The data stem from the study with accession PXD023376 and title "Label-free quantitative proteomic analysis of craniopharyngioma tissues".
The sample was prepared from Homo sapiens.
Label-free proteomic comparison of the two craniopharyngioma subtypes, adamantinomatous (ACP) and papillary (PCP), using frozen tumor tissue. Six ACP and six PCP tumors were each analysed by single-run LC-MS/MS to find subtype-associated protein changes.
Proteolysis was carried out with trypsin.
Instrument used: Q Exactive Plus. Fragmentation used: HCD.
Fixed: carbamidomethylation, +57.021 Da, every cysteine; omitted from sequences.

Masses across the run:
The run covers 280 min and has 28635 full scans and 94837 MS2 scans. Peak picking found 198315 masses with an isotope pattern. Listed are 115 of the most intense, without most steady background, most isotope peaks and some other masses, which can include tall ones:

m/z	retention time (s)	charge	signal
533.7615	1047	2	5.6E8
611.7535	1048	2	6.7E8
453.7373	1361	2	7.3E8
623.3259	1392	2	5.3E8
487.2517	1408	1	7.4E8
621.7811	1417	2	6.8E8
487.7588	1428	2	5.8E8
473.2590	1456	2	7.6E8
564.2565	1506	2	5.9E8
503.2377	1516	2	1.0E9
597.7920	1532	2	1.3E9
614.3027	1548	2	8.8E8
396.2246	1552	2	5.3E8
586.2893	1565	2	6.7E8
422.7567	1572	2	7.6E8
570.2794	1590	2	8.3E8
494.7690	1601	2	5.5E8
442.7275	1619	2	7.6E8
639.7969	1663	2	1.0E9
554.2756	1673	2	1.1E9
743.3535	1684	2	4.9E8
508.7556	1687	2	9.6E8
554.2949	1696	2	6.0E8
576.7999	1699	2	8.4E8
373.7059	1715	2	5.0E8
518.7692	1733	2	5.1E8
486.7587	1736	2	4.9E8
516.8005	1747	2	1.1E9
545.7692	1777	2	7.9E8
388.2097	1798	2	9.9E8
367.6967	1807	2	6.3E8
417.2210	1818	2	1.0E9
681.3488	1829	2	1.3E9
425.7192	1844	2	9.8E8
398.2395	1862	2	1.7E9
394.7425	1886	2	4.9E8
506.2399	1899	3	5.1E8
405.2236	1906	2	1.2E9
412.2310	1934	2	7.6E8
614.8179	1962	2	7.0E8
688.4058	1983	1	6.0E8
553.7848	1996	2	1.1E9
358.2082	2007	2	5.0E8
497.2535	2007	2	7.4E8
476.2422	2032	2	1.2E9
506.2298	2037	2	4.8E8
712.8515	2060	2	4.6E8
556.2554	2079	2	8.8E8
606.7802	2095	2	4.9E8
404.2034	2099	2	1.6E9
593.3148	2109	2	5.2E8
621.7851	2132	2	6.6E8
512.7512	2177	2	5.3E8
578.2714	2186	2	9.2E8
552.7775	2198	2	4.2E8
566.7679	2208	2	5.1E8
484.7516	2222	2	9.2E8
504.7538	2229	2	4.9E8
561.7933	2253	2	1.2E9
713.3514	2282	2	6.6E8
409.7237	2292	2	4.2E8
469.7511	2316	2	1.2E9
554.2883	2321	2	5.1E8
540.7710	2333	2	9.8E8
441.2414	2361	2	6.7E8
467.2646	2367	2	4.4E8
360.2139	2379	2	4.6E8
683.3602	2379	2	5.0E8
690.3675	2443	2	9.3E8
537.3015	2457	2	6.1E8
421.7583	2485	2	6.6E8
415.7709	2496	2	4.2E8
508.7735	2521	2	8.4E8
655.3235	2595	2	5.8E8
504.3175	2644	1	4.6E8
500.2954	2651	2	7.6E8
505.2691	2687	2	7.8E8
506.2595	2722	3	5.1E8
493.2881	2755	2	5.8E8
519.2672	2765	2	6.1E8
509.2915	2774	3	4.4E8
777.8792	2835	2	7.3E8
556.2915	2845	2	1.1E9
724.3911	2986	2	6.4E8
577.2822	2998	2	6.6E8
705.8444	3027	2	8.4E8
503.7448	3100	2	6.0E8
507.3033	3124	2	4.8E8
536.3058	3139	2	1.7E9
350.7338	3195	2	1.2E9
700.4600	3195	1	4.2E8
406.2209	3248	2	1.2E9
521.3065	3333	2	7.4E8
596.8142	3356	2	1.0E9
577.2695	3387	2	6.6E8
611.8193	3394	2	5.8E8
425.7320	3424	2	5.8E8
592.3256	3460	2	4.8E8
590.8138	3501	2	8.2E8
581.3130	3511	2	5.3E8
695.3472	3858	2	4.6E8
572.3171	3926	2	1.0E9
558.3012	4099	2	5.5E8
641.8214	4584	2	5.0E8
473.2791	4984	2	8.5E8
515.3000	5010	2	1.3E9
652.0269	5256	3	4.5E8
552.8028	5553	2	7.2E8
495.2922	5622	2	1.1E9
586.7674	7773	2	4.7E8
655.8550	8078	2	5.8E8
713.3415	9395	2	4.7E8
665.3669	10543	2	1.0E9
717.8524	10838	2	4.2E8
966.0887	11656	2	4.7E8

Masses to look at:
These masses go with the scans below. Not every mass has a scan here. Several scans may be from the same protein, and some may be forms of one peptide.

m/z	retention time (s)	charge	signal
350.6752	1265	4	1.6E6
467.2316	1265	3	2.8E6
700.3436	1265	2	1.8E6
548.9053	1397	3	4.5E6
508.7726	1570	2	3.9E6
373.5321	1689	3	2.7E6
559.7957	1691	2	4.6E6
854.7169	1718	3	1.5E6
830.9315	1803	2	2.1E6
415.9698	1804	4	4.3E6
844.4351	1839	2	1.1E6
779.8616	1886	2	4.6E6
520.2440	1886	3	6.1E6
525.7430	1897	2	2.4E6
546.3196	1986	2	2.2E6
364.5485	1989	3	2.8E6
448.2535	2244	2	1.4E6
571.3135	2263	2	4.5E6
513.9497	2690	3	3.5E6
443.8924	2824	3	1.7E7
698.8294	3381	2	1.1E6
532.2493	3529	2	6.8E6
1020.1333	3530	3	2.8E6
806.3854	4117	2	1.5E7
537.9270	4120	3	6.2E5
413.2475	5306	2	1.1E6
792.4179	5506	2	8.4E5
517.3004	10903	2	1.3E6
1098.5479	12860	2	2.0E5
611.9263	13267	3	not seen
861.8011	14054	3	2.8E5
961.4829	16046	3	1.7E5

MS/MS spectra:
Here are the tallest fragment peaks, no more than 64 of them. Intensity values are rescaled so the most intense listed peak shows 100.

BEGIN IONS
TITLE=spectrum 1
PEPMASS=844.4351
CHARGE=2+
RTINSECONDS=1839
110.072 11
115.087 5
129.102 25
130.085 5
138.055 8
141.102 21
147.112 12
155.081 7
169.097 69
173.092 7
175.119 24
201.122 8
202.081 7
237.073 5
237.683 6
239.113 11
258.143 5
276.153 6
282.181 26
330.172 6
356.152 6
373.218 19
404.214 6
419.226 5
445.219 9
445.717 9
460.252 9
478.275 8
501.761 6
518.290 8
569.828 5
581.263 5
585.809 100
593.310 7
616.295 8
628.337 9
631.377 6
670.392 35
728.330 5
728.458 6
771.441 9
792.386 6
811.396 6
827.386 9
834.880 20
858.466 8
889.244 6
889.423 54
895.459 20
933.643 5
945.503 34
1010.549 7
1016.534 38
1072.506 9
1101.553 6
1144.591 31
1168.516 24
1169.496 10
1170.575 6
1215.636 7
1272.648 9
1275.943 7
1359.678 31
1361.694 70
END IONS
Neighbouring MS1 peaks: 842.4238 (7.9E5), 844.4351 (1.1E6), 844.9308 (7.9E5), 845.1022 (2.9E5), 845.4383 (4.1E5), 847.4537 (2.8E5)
Best match: ATRSGAQASSTPLSPTR [fairly high, 90%]
Peak assignments: {"y10": 1016.534, "y6": 670.392, "y9": 945.503, "y14": 1359.678, "y11": 1144.591, "y1": 175.119, "y3": 373.218, "y13": 1272.648, "y4": 460.252, "y7": 771.441, "y8": 858.466, "y12": 1215.636, "b2": 173.092, "b2-H2O": 155.081}

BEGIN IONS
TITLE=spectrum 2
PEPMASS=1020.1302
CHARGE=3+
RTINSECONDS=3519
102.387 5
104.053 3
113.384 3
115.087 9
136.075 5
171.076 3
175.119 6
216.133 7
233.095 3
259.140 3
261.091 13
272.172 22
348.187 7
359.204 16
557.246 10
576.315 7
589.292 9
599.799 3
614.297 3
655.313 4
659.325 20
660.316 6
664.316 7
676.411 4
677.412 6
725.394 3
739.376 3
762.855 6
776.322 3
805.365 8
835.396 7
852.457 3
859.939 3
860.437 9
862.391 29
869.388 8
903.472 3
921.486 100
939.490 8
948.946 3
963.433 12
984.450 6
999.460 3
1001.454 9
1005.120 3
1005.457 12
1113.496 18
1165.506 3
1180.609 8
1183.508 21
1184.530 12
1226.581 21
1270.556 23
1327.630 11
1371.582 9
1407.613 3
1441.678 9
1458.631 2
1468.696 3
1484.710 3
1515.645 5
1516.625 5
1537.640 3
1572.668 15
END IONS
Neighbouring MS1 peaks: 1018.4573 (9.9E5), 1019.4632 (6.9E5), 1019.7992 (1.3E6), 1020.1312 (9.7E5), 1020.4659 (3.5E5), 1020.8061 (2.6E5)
Best match: MELERPGGNEITRGGSTSYGTGSETESPR as its M+3 isotope [fairly high, 90%]
Peak assignments: {"y8": 862.391, "y12": 1270.556, "y2": 272.172, "b11": 1226.581, "y11": 1183.508, "b5": 659.325, "b10": 1113.496, "y3": 359.204, "y16": 1572.668, "b2": 261.091, "y9": 963.433, "b12": 1327.630, "b10^2": 557.246, "y5": 589.292, "y13": 1371.582, "y7": 805.365, "b12^2": 664.316, "y1": 175.119, "b9": 984.450, "Y immonium": 136.075, "y15": 1515.645, "b12-H2O^2": 655.313, "a2": 233.095, "M immonium": 104.053, "y11-H2O": 1165.506, "y14": 1458.631}

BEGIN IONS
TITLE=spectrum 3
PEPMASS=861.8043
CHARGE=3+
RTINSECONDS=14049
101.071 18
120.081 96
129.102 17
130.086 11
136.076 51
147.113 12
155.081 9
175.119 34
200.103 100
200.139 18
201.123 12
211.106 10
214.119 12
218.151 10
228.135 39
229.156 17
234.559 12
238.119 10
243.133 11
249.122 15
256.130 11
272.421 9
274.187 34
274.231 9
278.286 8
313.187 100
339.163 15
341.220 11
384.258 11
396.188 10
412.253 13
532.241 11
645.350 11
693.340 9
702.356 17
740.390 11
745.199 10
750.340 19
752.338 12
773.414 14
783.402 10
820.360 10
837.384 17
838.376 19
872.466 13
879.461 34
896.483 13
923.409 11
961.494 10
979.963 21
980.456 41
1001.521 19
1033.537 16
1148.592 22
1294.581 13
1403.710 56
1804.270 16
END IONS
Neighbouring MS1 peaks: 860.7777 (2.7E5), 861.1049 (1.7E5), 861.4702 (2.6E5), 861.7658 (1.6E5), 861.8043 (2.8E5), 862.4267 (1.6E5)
Best match: no reliable match

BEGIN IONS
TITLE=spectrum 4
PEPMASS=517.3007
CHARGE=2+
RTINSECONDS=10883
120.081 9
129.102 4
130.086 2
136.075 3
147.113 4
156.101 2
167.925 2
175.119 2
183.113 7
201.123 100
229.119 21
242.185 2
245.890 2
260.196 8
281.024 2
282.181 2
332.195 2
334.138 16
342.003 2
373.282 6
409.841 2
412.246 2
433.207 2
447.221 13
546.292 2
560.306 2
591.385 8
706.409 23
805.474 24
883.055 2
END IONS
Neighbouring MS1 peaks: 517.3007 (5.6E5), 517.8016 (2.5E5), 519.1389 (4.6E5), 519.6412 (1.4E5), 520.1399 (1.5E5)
Best match: DLVDAFLLK [high, 99%]
Peak assignments: {"a2": 201.123, "y7": 805.474, "y6": 706.409, "b2": 229.119, "int(DAF)": 334.138, "int(DAFL)": 447.221, "F immonium": 120.081, "y5": 591.385, "y2": 260.196, "y3": 373.282, "y1": 147.113, "y1-H2O": 129.102, "y1-NH3": 130.086, "int(AFL)": 332.195, "int(VDAF)": 433.207, "y2-H2O": 242.185}

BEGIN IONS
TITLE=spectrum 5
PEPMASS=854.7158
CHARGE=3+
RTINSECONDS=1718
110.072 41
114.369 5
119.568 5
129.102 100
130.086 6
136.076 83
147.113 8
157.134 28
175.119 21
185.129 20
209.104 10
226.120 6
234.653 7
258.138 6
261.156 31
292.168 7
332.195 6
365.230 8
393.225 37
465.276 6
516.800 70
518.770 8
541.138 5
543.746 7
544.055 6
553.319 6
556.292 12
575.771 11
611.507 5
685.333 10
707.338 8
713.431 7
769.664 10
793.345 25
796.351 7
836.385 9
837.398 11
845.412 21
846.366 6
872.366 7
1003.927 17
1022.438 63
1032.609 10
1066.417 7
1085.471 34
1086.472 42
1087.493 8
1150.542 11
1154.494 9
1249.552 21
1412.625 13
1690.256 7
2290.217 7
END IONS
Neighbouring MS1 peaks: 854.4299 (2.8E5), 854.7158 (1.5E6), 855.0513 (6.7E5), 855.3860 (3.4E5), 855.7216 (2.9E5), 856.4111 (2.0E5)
Best match: AIAHYEQSADYYKGEESNSSANK [high, 99%]
Peak assignments: {"y1-H2O": 129.102, "Y immonium": 136.076, "y10": 1022.438, "b10": 1086.472, "H immonium": 110.072, "b4": 393.225, "y19^2": 1085.471, "y2": 261.156, "a2": 157.134, "y21^3": 793.345, "b11": 1249.552, "b2": 185.129, "y18^2": 1003.927, "b12": 1412.625, "b5": 556.292, "y11": 1150.542, "y11^2": 575.771, "y20^3": 769.664, "int(AH)": 209.104, "b6": 685.333, "y8": 836.385, "y7": 707.338, "a4": 365.230, "y1": 147.113, "int(YK)": 292.168, "b10^2": 543.746, "y14^2": 796.351, "y3": 332.195, "y1-NH3": 130.086}

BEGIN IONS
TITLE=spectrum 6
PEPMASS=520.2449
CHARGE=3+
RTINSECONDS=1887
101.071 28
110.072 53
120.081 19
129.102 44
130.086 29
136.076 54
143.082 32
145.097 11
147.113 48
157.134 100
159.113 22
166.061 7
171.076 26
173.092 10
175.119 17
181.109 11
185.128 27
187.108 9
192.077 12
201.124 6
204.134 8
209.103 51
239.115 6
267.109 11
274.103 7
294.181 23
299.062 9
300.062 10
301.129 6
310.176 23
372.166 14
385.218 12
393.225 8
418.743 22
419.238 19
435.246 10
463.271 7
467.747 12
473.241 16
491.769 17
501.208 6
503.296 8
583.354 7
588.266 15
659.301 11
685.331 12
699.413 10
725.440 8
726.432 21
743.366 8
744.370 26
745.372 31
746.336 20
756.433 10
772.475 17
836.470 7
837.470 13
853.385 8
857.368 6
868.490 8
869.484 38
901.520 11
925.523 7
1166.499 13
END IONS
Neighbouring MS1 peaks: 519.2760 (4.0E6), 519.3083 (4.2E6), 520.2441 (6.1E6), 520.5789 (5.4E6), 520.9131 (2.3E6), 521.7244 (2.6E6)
Compared with scan 5, this peptide measures about 1003.41 Da lighter. Recurring here: scan 5's b2, b4, b6 and y1.
Best match: AIAHYEQSADYYK [high, 99%]
Peak assignments: {"a2": 157.134, "Y immonium": 136.076, "H immonium": 110.072, "y1": 147.113, "y1-H2O": 129.102, "y1-NH3": 130.086, "Q immonium": 101.071, "b2": 185.128, "y2": 310.176, "y6": 746.336, "y3": 473.241, "y4": 588.266, "int(AHY)": 372.166, "y9": 1166.499, "b6": 685.331, "y5": 659.301, "b4": 393.225, "int(SAD)": 274.103, "y7-NH3": 857.368, "int(AHYE)": 501.208}

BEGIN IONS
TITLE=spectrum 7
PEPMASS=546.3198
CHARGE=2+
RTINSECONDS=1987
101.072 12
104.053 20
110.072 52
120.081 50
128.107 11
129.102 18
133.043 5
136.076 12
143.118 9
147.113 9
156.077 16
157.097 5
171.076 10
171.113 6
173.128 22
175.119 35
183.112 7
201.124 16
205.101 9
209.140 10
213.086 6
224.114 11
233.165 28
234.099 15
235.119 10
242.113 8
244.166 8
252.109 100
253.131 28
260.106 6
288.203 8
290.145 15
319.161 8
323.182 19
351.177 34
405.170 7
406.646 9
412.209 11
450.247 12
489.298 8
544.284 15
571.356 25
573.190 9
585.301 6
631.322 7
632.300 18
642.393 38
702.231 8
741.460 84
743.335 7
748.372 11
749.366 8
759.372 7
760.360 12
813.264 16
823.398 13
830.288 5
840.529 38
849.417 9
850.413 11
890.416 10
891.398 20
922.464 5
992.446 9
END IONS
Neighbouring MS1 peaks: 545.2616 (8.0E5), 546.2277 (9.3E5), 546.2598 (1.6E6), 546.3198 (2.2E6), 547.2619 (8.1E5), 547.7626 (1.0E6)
Best match: GGHVVAPVLSR [high, 99%]
Peak assignments: {"b3": 252.109, "y7": 741.460, "H immonium": 110.072, "y6": 642.393, "y8": 840.529, "y1": 175.119, "b4": 351.177, "y5": 571.356, "int(LS-CO)": 173.128, "a4": 323.182, "int(LS)": 201.124, "b3-H2O": 234.099, "b5": 450.247, "a3": 224.114, "int(VA-CO)": 143.118, "y9^2": 489.298, "int(LS-H2O)": 183.112, "int(VA)": 171.113}

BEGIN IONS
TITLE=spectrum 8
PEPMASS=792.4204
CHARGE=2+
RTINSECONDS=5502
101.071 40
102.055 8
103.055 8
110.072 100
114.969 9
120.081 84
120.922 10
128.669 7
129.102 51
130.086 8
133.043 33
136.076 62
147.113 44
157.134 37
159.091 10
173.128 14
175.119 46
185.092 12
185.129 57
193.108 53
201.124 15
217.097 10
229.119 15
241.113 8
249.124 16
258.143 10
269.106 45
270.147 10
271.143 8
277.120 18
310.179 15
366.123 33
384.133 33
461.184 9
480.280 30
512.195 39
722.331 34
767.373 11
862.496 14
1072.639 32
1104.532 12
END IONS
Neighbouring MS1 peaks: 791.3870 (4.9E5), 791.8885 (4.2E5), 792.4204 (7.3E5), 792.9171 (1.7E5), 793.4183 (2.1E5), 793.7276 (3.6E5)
Best match: HMDQPLPTAIGLYK [fairly high, 90%]
Peak assignments: {"H immonium": 110.072, "Y immonium": 136.076, "int(AI)": 185.129, "y1-H2O": 129.102, "b2": 269.106, "y1": 147.113, "Q immonium": 101.071, "b4": 512.195, "int(AI-CO)": 157.134, "b6": 722.331, "b3": 384.133, "b3-H2O": 366.123, "y10": 1072.639, "y4": 480.280, "y2": 310.179, "y8": 862.496, "b10": 1104.532, "int(PTA)": 270.147, "y1-NH3": 130.086, "a2": 241.113}

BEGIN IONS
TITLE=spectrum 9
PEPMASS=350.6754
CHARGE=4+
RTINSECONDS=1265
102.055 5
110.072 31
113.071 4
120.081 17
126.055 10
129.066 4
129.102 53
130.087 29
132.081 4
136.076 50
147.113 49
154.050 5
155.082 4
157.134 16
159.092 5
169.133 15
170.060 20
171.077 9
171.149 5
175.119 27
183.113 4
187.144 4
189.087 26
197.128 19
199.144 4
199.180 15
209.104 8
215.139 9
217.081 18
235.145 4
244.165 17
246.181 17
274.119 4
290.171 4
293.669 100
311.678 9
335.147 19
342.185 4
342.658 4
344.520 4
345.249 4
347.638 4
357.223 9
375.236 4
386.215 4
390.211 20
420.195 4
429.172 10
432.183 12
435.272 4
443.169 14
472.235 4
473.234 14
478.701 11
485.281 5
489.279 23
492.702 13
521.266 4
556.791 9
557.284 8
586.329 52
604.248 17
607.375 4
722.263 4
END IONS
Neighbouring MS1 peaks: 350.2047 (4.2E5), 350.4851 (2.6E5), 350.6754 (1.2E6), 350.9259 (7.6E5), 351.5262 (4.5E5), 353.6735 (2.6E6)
Best match: ASEAHCHYVVVK [high, 99%]
Peak assignments: {"y1-H2O": 129.102, "Y immonium": 136.076, "y1": 147.113, "H immonium": 110.072, "y1-NH3": 130.087, "y2": 246.181, "y9^2": 556.791, "E immonium": 102.055, "y3": 345.249, "y5": 607.375, "y8^2": 521.266}

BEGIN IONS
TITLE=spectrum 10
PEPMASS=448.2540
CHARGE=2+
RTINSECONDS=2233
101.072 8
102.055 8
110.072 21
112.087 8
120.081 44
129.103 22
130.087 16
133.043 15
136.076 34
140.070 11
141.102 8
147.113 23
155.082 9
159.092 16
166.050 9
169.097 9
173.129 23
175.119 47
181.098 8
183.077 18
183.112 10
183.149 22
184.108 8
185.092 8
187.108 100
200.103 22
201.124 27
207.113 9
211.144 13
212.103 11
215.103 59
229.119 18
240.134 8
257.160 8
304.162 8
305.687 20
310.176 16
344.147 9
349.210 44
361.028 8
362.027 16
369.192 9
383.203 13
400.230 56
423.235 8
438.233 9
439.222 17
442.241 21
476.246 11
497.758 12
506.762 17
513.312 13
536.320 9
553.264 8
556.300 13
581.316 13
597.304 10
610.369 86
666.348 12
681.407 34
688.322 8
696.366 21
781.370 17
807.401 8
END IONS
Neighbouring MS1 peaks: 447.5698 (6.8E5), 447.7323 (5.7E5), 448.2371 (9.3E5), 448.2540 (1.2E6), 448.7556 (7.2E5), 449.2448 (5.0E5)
Best match: DVAPLPQR [high, 99%]
Peak assignments: {"a2": 187.108, "y5": 610.369, "b2": 215.103, "y3": 400.230, "y1": 175.119, "y6": 681.407, "y5^2": 305.687, "y4": 513.312, "y3-NH3": 383.203, "y4^2": 257.160, "R-NH3 immonium": 112.087, "Q immonium": 101.072}

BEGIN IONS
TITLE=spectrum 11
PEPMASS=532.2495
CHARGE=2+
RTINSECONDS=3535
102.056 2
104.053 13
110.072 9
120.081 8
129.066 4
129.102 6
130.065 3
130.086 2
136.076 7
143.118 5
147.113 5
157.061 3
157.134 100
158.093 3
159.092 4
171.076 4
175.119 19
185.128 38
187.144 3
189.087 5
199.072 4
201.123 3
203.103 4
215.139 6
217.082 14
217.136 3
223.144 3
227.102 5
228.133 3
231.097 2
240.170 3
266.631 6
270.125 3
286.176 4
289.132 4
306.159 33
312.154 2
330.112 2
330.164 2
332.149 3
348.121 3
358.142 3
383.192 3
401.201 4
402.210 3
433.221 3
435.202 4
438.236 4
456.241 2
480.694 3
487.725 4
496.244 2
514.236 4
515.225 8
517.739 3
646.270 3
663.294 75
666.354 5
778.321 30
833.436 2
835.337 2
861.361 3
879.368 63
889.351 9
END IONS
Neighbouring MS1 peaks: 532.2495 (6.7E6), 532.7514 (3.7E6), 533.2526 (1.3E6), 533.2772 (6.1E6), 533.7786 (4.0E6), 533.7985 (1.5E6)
Best match: ALTDMPQ[+0.9840]MR [high, 99%]
Peak assignments: {"a2": 157.134, "y5": 663.294, "y7": 879.368, "b2": 185.128, "y2": 306.159, "y6": 778.321, "y1": 175.119, "int(TD)": 217.082, "M immonium": 104.053, "y4-NH3": 515.225, "y4^2": 266.631, "int(LT)": 215.139, "int(TD-CO)": 189.087, "int(PQ[+0.9840])": 227.102, "y8-H2O^2": 487.725, "y3": 435.202, "b5-H2O": 514.236, "b4": 401.201, "y2-NH3": 289.132, "b3": 286.176, "int(TD-H2O)": 199.072, "b4-H2O": 383.192, "y7-H2O": 861.361, "y5-NH3": 646.270, "y1-NH3": 158.093, "int(LT-CO)": 187.144, "int(TDM)": 348.121, "int(MPQ[+0.9840])": 358.142, "y5^2": 332.149, "int(LTD-H2O)": 312.154, "int(TDM-H2O)": 330.112, "int(LTD)": 330.164}

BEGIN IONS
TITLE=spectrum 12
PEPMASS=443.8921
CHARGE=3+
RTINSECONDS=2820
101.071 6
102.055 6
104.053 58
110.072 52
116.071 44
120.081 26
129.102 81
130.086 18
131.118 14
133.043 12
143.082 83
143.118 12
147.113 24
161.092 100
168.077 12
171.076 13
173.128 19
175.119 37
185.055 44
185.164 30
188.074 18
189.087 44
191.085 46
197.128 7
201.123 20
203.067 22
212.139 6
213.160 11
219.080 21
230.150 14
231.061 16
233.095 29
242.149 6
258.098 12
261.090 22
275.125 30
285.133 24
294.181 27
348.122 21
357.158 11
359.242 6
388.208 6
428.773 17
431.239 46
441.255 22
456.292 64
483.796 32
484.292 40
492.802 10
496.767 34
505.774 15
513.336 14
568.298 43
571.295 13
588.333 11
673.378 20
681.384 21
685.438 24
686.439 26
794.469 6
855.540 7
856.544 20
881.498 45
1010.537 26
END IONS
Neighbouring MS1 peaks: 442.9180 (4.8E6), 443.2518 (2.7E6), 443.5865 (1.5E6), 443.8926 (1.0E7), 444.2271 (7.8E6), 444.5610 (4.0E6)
Best match: TSMESLIHHFK [high, 99%]
Peak assignments: {"a2": 161.092, "y1-H2O": 129.102, "M immonium": 104.053, "H immonium": 110.072, "y3": 431.239, "y7": 881.498, "b2": 189.087, "y4": 568.298, "y8-H2O^2": 496.767, "y2": 294.181, "y8": 1010.537, "F immonium": 120.081, "y1": 147.113, "y7^2": 441.255, "int(SME)": 348.122, "y5": 681.384, "y1-NH3": 130.086, "y8^2": 505.774, "y9^2": 571.295, "b2-H2O": 171.076, "y6": 794.469, "E immonium": 102.055, "int(IHH)": 388.208}

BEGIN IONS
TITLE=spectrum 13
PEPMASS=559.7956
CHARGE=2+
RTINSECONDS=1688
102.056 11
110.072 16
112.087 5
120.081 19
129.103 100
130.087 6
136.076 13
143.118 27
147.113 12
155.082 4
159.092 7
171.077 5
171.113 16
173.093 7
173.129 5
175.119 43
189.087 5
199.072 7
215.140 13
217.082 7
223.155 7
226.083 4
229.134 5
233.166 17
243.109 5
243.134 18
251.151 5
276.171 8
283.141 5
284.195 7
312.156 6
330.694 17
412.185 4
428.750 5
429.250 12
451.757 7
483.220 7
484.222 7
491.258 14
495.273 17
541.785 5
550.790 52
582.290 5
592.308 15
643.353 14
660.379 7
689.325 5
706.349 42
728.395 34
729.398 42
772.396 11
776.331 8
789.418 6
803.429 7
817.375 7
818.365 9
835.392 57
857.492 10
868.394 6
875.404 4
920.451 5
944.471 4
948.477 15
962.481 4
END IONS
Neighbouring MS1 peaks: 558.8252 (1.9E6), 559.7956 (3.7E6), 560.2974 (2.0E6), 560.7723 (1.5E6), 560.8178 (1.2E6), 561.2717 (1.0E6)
Best match: GLIENTSTQR [high, 99%]
Peak assignments: {"y7": 835.392, "parent-H2O^2": 550.790, "y1": 175.119, "y6": 706.349, "a2": 143.118, "b2": 171.113, "y5": 592.308, "y8": 948.477, "y4": 491.258, "E immonium": 102.056, "y7-NH3": 818.365, "y7-H2O": 817.375, "b3": 284.195, "R-NH3 immonium": 112.087, "y6-NH3": 689.325, "b9": 944.471}

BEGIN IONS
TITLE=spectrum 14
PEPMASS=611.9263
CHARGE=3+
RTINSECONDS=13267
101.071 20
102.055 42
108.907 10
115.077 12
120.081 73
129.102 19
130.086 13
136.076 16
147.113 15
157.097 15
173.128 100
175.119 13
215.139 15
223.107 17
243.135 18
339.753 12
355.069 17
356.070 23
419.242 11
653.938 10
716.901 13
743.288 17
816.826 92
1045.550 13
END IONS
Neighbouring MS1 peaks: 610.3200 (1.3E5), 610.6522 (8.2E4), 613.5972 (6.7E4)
Best match: no peptide assigned

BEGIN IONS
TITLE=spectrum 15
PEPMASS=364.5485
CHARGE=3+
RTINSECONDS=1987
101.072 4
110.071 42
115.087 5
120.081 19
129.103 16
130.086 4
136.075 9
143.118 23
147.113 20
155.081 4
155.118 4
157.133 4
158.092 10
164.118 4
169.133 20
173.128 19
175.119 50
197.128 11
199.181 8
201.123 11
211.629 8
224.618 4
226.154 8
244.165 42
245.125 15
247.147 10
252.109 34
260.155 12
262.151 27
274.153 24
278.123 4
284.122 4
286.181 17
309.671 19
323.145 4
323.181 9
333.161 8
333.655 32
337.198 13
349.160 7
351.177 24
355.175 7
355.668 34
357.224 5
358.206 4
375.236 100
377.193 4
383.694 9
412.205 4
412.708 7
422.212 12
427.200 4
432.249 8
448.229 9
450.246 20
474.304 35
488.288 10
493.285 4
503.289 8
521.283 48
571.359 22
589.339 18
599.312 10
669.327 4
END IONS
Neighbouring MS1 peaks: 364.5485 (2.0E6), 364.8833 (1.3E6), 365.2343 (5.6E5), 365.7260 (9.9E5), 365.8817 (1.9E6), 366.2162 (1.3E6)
Same neutral mass as scan 7, at another charge and at about the same time. The peaks in common include scan 7's b3, b4, b5, y1 and y5.
Best match: GGHVVAPVLSR [high, 99%]
Peak assignments: {"y3": 375.236, "y1": 175.119, "b6": 521.283, "H immonium": 110.071, "y4": 474.304, "b3": 252.109, "y2": 262.151, "b4": 351.177, "y5": 571.359, "int(PV-CO)": 169.133, "b5": 450.246, "int(LS-CO)": 173.128, "b7^2": 309.671, "y5^2": 286.181, "y2-NH3": 245.125, "int(PV)": 197.128, "int(LS)": 201.123, "y1-NH3": 158.092, "a4": 323.181, "y3-H2O": 357.224, "a6": 493.285, "y3-NH3": 358.206}

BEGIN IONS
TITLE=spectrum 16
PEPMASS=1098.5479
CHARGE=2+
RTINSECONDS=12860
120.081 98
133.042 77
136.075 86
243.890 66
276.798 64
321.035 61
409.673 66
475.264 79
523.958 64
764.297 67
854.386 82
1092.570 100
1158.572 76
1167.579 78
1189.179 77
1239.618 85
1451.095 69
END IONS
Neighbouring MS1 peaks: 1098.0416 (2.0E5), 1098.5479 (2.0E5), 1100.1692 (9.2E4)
Best match: VDAENRLQTMKEELDFQK as its M+2 isotope [very low, 25%]
Peak assignments: {"F immonium": 120.081, "y9": 1167.579, "b10": 1158.572}

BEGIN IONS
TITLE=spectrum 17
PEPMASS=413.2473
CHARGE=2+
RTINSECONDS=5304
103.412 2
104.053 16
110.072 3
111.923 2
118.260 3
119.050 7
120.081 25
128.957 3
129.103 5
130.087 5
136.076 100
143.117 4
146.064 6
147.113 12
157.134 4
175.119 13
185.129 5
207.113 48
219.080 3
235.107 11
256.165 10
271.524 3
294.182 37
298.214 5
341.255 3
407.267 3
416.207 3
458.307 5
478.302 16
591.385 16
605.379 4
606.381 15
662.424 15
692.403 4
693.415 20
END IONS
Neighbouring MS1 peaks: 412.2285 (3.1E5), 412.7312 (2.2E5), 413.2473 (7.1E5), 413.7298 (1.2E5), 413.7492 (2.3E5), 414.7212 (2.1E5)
Best match: YALAIFK [high, 99%]
Peak assignments: {"Y immonium": 136.076, "a2": 207.113, "y2": 294.182, "F immonium": 120.081, "y4": 478.302, "y5": 591.385, "y6": 662.424, "y1": 147.113, "b2": 235.107, "int(ALA)": 256.165, "int(AL)": 185.129, "y1-NH3": 130.087, "y1-H2O": 129.103, "int(LAI)": 298.214, "int(AL-CO)": 157.134, "y3": 407.267}

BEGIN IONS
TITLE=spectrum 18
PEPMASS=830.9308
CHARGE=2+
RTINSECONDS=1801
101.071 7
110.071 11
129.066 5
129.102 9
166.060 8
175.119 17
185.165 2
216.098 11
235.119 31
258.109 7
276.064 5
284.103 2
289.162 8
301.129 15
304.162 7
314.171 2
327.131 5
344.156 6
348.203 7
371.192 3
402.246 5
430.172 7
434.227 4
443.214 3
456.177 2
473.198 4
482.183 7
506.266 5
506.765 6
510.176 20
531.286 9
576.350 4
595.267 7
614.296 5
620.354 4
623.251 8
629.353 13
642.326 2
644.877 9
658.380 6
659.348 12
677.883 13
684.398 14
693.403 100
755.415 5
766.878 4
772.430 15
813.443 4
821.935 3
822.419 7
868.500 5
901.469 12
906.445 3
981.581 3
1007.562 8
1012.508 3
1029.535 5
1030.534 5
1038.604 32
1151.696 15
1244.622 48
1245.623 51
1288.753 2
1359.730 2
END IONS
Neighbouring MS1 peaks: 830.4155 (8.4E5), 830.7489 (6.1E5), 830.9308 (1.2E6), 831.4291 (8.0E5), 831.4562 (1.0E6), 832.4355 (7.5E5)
Best match: CDPHIGLLHR[+28.0313]GTEK [fairly high, 85%]
Peak assignments: {"y12^2": 693.403, "y9": 1038.604, "b4": 510.176, "y10": 1151.696, "y12-H2O^2": 684.398, "H immonium": 110.071, "y1-H2O": 129.102, "y11^2": 644.877, "int(PHI)": 348.203, "parent-NH3^2": 822.419, "a4": 482.183, "y6": 755.415, "y7": 868.500, "b2": 276.064, "y4": 434.227, "y10^2": 576.350, "parent-H2O^2": 821.935, "b8": 906.445, "y8": 981.581, "y11": 1288.753}

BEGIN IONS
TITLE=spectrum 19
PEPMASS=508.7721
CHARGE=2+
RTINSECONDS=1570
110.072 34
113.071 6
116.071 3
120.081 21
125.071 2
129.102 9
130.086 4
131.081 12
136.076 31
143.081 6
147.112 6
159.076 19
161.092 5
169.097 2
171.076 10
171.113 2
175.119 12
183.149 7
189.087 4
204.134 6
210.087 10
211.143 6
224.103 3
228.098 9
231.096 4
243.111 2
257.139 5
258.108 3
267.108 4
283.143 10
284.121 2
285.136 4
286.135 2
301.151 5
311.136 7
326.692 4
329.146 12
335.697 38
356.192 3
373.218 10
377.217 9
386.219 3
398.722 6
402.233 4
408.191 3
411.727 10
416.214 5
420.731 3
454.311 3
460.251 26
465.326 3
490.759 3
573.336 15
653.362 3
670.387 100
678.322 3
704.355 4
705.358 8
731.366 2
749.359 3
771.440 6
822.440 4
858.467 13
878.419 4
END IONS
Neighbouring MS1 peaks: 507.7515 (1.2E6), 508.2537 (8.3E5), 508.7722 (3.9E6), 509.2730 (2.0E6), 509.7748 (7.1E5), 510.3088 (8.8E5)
Against scan 1, this peptide measures about 671.33 Da lighter. The peaks in common include that scan's y1, y3, y4, y6, y7 and y8.
Best match: ASSTPLSPTR [high, 99%]
Peak assignments: {"y6": 670.387, "y6^2": 335.697, "y4": 460.251, "b2": 159.076, "y5": 573.336, "y8": 858.467, "b4-H2O": 329.146, "a2": 131.081, "y1": 175.119, "int(ST-H2O)": 171.076, "y3": 373.218, "b3-H2O": 228.098, "y7-H2O^2": 377.217, "int(PL-CO)": 183.149, "y7": 771.440, "int(PL)": 211.143, "int(ST-CO)": 161.092, "y6-H2O^2": 326.692, "int(ST)": 189.087, "y6-NH3": 653.362, "y3-NH3": 356.192, "y7^2": 386.219, "y8-H2O^2": 420.731}

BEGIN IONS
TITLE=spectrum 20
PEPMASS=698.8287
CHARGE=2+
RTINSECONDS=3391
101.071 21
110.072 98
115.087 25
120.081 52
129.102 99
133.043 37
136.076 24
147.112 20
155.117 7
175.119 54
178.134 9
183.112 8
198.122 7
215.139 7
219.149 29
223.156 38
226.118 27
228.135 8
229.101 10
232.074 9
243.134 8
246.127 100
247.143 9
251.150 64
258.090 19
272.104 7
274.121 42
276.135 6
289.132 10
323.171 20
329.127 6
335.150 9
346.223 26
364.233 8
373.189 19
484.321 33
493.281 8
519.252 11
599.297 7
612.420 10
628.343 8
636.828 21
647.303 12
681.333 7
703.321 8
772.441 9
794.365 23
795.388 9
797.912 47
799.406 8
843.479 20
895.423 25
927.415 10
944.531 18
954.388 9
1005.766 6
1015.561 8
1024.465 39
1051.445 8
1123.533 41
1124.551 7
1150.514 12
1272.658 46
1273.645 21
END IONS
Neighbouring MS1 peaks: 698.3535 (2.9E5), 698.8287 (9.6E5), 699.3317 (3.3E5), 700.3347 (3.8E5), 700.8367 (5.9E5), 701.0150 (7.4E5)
Best match: CLVETFQGTEGR [high, 99%]
Peak assignments: {"a2": 246.127, "y1": 175.119, "F immonium": 120.081, "b2": 274.121, "y10": 1123.533, "y9": 1024.465, "a1": 133.043, "y8": 895.423, "Q immonium": 101.071, "b3": 373.189, "y6": 647.303, "y5": 519.252}

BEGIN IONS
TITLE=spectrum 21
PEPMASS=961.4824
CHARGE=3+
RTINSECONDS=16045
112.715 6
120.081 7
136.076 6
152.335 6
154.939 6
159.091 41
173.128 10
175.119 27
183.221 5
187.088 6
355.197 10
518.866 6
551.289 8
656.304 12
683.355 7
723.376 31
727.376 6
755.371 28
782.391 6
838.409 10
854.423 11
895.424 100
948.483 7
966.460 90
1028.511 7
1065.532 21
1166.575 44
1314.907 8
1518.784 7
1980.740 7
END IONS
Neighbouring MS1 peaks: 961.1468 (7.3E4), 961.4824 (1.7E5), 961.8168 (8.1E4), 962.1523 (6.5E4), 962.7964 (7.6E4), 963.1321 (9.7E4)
Best match: no peptide assigned

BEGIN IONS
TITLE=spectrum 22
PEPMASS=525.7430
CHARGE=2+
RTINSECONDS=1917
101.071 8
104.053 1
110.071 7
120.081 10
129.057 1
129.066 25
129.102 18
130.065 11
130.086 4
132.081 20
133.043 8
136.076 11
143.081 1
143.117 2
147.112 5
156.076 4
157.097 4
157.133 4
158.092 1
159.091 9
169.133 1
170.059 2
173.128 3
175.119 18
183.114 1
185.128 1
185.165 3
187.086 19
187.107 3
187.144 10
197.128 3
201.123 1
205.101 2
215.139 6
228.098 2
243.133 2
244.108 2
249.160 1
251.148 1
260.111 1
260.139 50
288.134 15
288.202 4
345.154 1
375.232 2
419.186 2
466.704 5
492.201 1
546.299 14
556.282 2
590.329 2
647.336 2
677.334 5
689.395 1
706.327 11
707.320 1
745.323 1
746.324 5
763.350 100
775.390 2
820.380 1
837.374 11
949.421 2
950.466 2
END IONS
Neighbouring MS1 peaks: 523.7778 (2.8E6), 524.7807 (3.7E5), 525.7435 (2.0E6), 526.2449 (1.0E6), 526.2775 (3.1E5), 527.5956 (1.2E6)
Best match: TWGCGNSLR [high, 99%]
Peak assignments: {"y7": 763.350, "a2": 260.139, "y1": 175.119, "b2": 288.134, "y5": 546.299, "y6": 706.327, "W immonium": 159.091, "C(cam) immonium": 133.043, "y8-NH3^2": 466.704, "y7-NH3": 746.324, "y2": 288.202, "int(SL-CO)": 173.128, "int(WG)": 244.108, "y3": 375.232, "y8": 949.421, "int(SL)": 201.123, "b3": 345.154, "y1-NH3": 158.092, "int(SL-H2O)": 183.114}

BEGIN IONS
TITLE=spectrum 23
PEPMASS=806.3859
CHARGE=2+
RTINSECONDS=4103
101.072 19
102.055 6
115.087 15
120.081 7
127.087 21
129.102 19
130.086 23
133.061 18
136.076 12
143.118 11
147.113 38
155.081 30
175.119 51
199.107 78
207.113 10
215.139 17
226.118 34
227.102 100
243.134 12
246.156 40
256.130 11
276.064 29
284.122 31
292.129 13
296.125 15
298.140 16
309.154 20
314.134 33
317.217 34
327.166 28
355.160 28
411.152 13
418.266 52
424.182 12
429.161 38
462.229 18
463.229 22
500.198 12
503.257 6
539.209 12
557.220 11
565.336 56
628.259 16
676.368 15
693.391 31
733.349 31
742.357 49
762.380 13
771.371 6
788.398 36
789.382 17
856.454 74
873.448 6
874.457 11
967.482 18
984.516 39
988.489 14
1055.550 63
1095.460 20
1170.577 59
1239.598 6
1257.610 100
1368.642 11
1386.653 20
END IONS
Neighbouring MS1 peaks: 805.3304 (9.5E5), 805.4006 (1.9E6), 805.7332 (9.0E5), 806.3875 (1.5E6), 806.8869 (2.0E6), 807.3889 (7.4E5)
Best match: AGPESDAQYQFTGIK [high, 99%]
Peak assignments: {"int(PE)": 227.102, "y11": 1257.610, "int(PE-CO)": 199.107, "y7": 856.454, "y9": 1055.550, "y10": 1170.577, "y5": 565.336, "y4": 418.266, "y13^2": 742.357, "y8": 984.516, "y1": 147.113, "int(PESD)": 429.161, "y3": 317.217, "b3": 226.118, "int(PES)": 314.134, "y13-H2O^2": 733.349, "y6": 693.391, "int(GPE)": 284.122, "int(GP)": 155.081, "a4": 327.166, "b4": 355.160, "y1-NH3": 130.086, "int(GP-CO)": 127.087, "y12": 1386.653, "a2": 101.072, "y1-H2O": 129.102, "y8-NH3": 967.482, "b7": 628.259, "y6-NH3": 676.368, "int(PES-H2O)": 296.125, "int(QY)": 292.129, "Y immonium": 136.076, "b5-H2O": 424.182, "b6-H2O": 539.209, "int(PESDA)": 500.198, "y12-H2O": 1368.642, "b6": 557.220, "F immonium": 120.081, "y11-H2O": 1239.598, "E immonium": 102.055}

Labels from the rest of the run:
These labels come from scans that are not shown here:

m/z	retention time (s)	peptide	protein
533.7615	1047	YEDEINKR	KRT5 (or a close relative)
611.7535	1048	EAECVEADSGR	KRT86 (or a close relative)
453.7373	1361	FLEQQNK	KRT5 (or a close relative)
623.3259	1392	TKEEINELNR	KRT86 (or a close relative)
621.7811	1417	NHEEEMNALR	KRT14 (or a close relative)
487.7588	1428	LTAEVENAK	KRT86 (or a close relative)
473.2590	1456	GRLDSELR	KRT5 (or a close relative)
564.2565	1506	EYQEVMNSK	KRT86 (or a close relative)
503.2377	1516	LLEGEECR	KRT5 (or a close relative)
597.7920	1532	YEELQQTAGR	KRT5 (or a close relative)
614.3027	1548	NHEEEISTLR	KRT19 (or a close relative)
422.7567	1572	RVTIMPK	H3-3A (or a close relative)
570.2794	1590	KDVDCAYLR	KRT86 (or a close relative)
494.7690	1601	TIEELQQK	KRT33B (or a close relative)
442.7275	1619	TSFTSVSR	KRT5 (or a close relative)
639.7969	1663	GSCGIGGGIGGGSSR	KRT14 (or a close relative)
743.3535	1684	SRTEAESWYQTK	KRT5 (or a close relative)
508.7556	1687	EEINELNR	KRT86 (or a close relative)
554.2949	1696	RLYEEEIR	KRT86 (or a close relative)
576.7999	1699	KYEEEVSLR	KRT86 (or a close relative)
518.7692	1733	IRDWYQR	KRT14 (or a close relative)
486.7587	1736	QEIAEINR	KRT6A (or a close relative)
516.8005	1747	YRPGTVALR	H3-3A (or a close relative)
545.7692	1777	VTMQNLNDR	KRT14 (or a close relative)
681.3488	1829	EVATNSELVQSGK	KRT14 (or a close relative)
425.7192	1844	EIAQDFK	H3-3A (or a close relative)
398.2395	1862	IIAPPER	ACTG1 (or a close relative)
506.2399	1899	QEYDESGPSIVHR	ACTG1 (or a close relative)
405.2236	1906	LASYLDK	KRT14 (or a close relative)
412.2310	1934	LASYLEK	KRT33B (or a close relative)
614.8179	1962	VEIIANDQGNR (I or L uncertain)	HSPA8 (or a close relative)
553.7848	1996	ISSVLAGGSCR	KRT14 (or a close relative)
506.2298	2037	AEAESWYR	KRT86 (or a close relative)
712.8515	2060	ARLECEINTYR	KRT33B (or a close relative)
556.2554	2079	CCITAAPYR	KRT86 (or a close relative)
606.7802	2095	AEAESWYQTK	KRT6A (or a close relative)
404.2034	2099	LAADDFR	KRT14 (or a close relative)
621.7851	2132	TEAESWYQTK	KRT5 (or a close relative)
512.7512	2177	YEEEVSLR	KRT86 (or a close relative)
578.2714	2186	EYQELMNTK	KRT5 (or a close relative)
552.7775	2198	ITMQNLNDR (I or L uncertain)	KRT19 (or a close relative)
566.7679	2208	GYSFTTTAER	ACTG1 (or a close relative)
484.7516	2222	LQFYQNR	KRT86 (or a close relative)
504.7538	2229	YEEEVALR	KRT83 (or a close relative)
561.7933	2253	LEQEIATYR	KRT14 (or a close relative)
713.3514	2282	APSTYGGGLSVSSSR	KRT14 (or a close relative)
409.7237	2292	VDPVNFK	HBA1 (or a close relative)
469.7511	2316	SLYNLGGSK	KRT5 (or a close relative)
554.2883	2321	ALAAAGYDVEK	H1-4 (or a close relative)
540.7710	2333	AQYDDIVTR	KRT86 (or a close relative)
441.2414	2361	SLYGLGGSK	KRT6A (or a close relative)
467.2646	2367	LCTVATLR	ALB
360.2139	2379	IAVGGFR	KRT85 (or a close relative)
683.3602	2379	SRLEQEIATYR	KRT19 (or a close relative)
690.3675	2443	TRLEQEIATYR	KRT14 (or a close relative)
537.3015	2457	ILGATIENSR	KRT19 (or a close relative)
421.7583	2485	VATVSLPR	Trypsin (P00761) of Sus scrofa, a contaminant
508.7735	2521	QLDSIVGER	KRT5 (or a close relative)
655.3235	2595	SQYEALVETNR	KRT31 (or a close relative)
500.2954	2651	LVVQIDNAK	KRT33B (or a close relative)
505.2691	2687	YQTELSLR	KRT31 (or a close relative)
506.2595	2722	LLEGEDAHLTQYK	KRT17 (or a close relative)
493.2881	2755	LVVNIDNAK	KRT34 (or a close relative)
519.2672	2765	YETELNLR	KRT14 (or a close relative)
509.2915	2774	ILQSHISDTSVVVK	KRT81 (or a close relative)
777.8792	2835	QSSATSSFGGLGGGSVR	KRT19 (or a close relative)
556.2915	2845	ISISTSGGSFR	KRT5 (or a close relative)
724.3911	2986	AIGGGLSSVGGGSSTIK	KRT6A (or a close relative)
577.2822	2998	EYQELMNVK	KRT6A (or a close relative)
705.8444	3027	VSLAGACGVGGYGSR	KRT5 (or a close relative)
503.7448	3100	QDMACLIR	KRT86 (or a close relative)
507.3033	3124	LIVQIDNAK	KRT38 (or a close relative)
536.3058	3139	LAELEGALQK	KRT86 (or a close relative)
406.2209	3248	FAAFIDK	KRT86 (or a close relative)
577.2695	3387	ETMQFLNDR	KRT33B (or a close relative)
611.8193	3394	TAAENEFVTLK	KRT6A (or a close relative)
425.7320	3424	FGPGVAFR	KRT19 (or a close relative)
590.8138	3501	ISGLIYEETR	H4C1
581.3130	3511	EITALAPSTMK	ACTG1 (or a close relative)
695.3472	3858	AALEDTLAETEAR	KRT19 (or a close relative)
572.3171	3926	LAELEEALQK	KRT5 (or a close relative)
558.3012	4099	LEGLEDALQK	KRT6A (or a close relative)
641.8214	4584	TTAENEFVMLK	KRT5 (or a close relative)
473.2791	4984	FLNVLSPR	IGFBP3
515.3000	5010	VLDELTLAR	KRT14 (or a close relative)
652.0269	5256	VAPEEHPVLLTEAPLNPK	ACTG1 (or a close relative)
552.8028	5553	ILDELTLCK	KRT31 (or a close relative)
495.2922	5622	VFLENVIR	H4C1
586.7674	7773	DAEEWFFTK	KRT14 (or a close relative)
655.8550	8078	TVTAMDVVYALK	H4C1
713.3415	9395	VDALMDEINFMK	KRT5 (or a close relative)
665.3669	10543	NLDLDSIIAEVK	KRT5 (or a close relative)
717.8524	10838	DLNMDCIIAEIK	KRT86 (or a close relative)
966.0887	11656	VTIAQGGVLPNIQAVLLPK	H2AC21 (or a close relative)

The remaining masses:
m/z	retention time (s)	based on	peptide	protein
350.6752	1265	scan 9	ASEAHCHYVVVK	ACOX1
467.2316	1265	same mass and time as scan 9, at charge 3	ASEAHCHYVVVK	ACOX1
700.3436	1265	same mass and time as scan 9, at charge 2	ASEAHCHYVVVK	ACOX1
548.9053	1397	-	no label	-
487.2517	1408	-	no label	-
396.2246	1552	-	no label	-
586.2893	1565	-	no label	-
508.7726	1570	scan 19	ASSTPLSPTR	LMNA
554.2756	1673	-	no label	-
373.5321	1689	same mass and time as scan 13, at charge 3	GLIENTSTQR	EVPL
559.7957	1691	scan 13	GLIENTSTQR	EVPL
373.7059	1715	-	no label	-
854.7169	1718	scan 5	AIAHYEQSADYYKGEESNSSANK	NAPA (or a close relative)
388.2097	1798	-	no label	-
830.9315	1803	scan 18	CDPHIGLLHR[+28.0313]GTEK	NDUFS2
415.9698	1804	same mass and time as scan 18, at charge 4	CDPHIGLLHR[+28.0313]GTEK	NDUFS2
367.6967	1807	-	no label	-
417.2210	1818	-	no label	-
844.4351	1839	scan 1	ATRSGAQASSTPLSPTR	LMNA
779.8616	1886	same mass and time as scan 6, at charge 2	AIAHYEQSADYYK	NAPA (or a close relative)
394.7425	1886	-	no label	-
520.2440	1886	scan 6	AIAHYEQSADYYK	NAPA (or a close relative)
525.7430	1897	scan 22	TWGCGNSLR	LMNA
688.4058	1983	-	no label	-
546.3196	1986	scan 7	GGHVVAPVLSR	GGT5
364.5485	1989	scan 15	GGHVVAPVLSR	GGT5
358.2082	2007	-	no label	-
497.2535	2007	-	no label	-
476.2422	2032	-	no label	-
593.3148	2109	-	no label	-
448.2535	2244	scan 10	DVAPLPQR	EVPL
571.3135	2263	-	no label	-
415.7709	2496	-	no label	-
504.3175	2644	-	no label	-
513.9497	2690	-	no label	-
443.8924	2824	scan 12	TSMESLIHHFK	NDUFS2
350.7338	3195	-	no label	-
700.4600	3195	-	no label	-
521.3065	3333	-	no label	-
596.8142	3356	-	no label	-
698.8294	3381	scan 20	CLVETFQGTEGR	CYP2S1
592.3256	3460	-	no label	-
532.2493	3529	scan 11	ALTDMPQ[+0.9840]MR	FGA
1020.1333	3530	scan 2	MELERPGGNEITRGGSTSYGTGSETESPR as its M+3 isotope	FGA
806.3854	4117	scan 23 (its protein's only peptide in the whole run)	AGPESDAQYQFTGIK	ATP5MK (rests on one peptide)
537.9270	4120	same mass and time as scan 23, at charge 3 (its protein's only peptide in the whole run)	AGPESDAQYQFTGIK	ATP5MK (rests on one peptide)
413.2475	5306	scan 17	YALAIFK	TBC1D2
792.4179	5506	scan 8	HMDQPLPTAIGLYK	XPC
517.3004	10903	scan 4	DLVDAFLLK	CYP2S1
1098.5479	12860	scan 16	VDAENRLQTMKEELDFQK as its M+2 isotope (only a guess)	LMNA, if the peptide is right
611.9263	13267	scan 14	no label	-
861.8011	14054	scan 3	no label	-
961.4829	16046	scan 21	no label	-

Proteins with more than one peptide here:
- Scans 1, 19 and 22: 3 peptides of Prelamin-A/C (LMNA, P02545). These scans cover residues 9-25 and 519-527 of its 664 residues. Scan 16 may belong here too.
- Scans 2 and 11: 2 peptides of Fibrinogen alpha chain (FGA, P02671). These scans cover residues 250-287 of its 866 residues.
- Scans 4 and 20: 2 peptides of Cytochrome P450 2S1 (CYP2S1, Q96SQ9). These scans cover residues 155-166 and 267-275 of its 504 residues.
- Scans 5 and 6: 2 peptides of Alpha-soluble NSF attachment protein (NAPA, P54920). These scans cover residues 141-163 of its 295 residues. Each could also come from a close relative.
- Scans 10 and 13: 2 peptides of Envoplakin (EVPL, Q92817). These scans cover residues 401-408 and 1886-1895 of its 2033 residues.
- Scans 12 and 18: 2 peptides of NADH dehydrogenase [ubiquinone] iron-sulfur protein 2, mitochondrial (NDUFS2, O75306). These scans cover residues 109-122 and 373-383 of its 463 residues.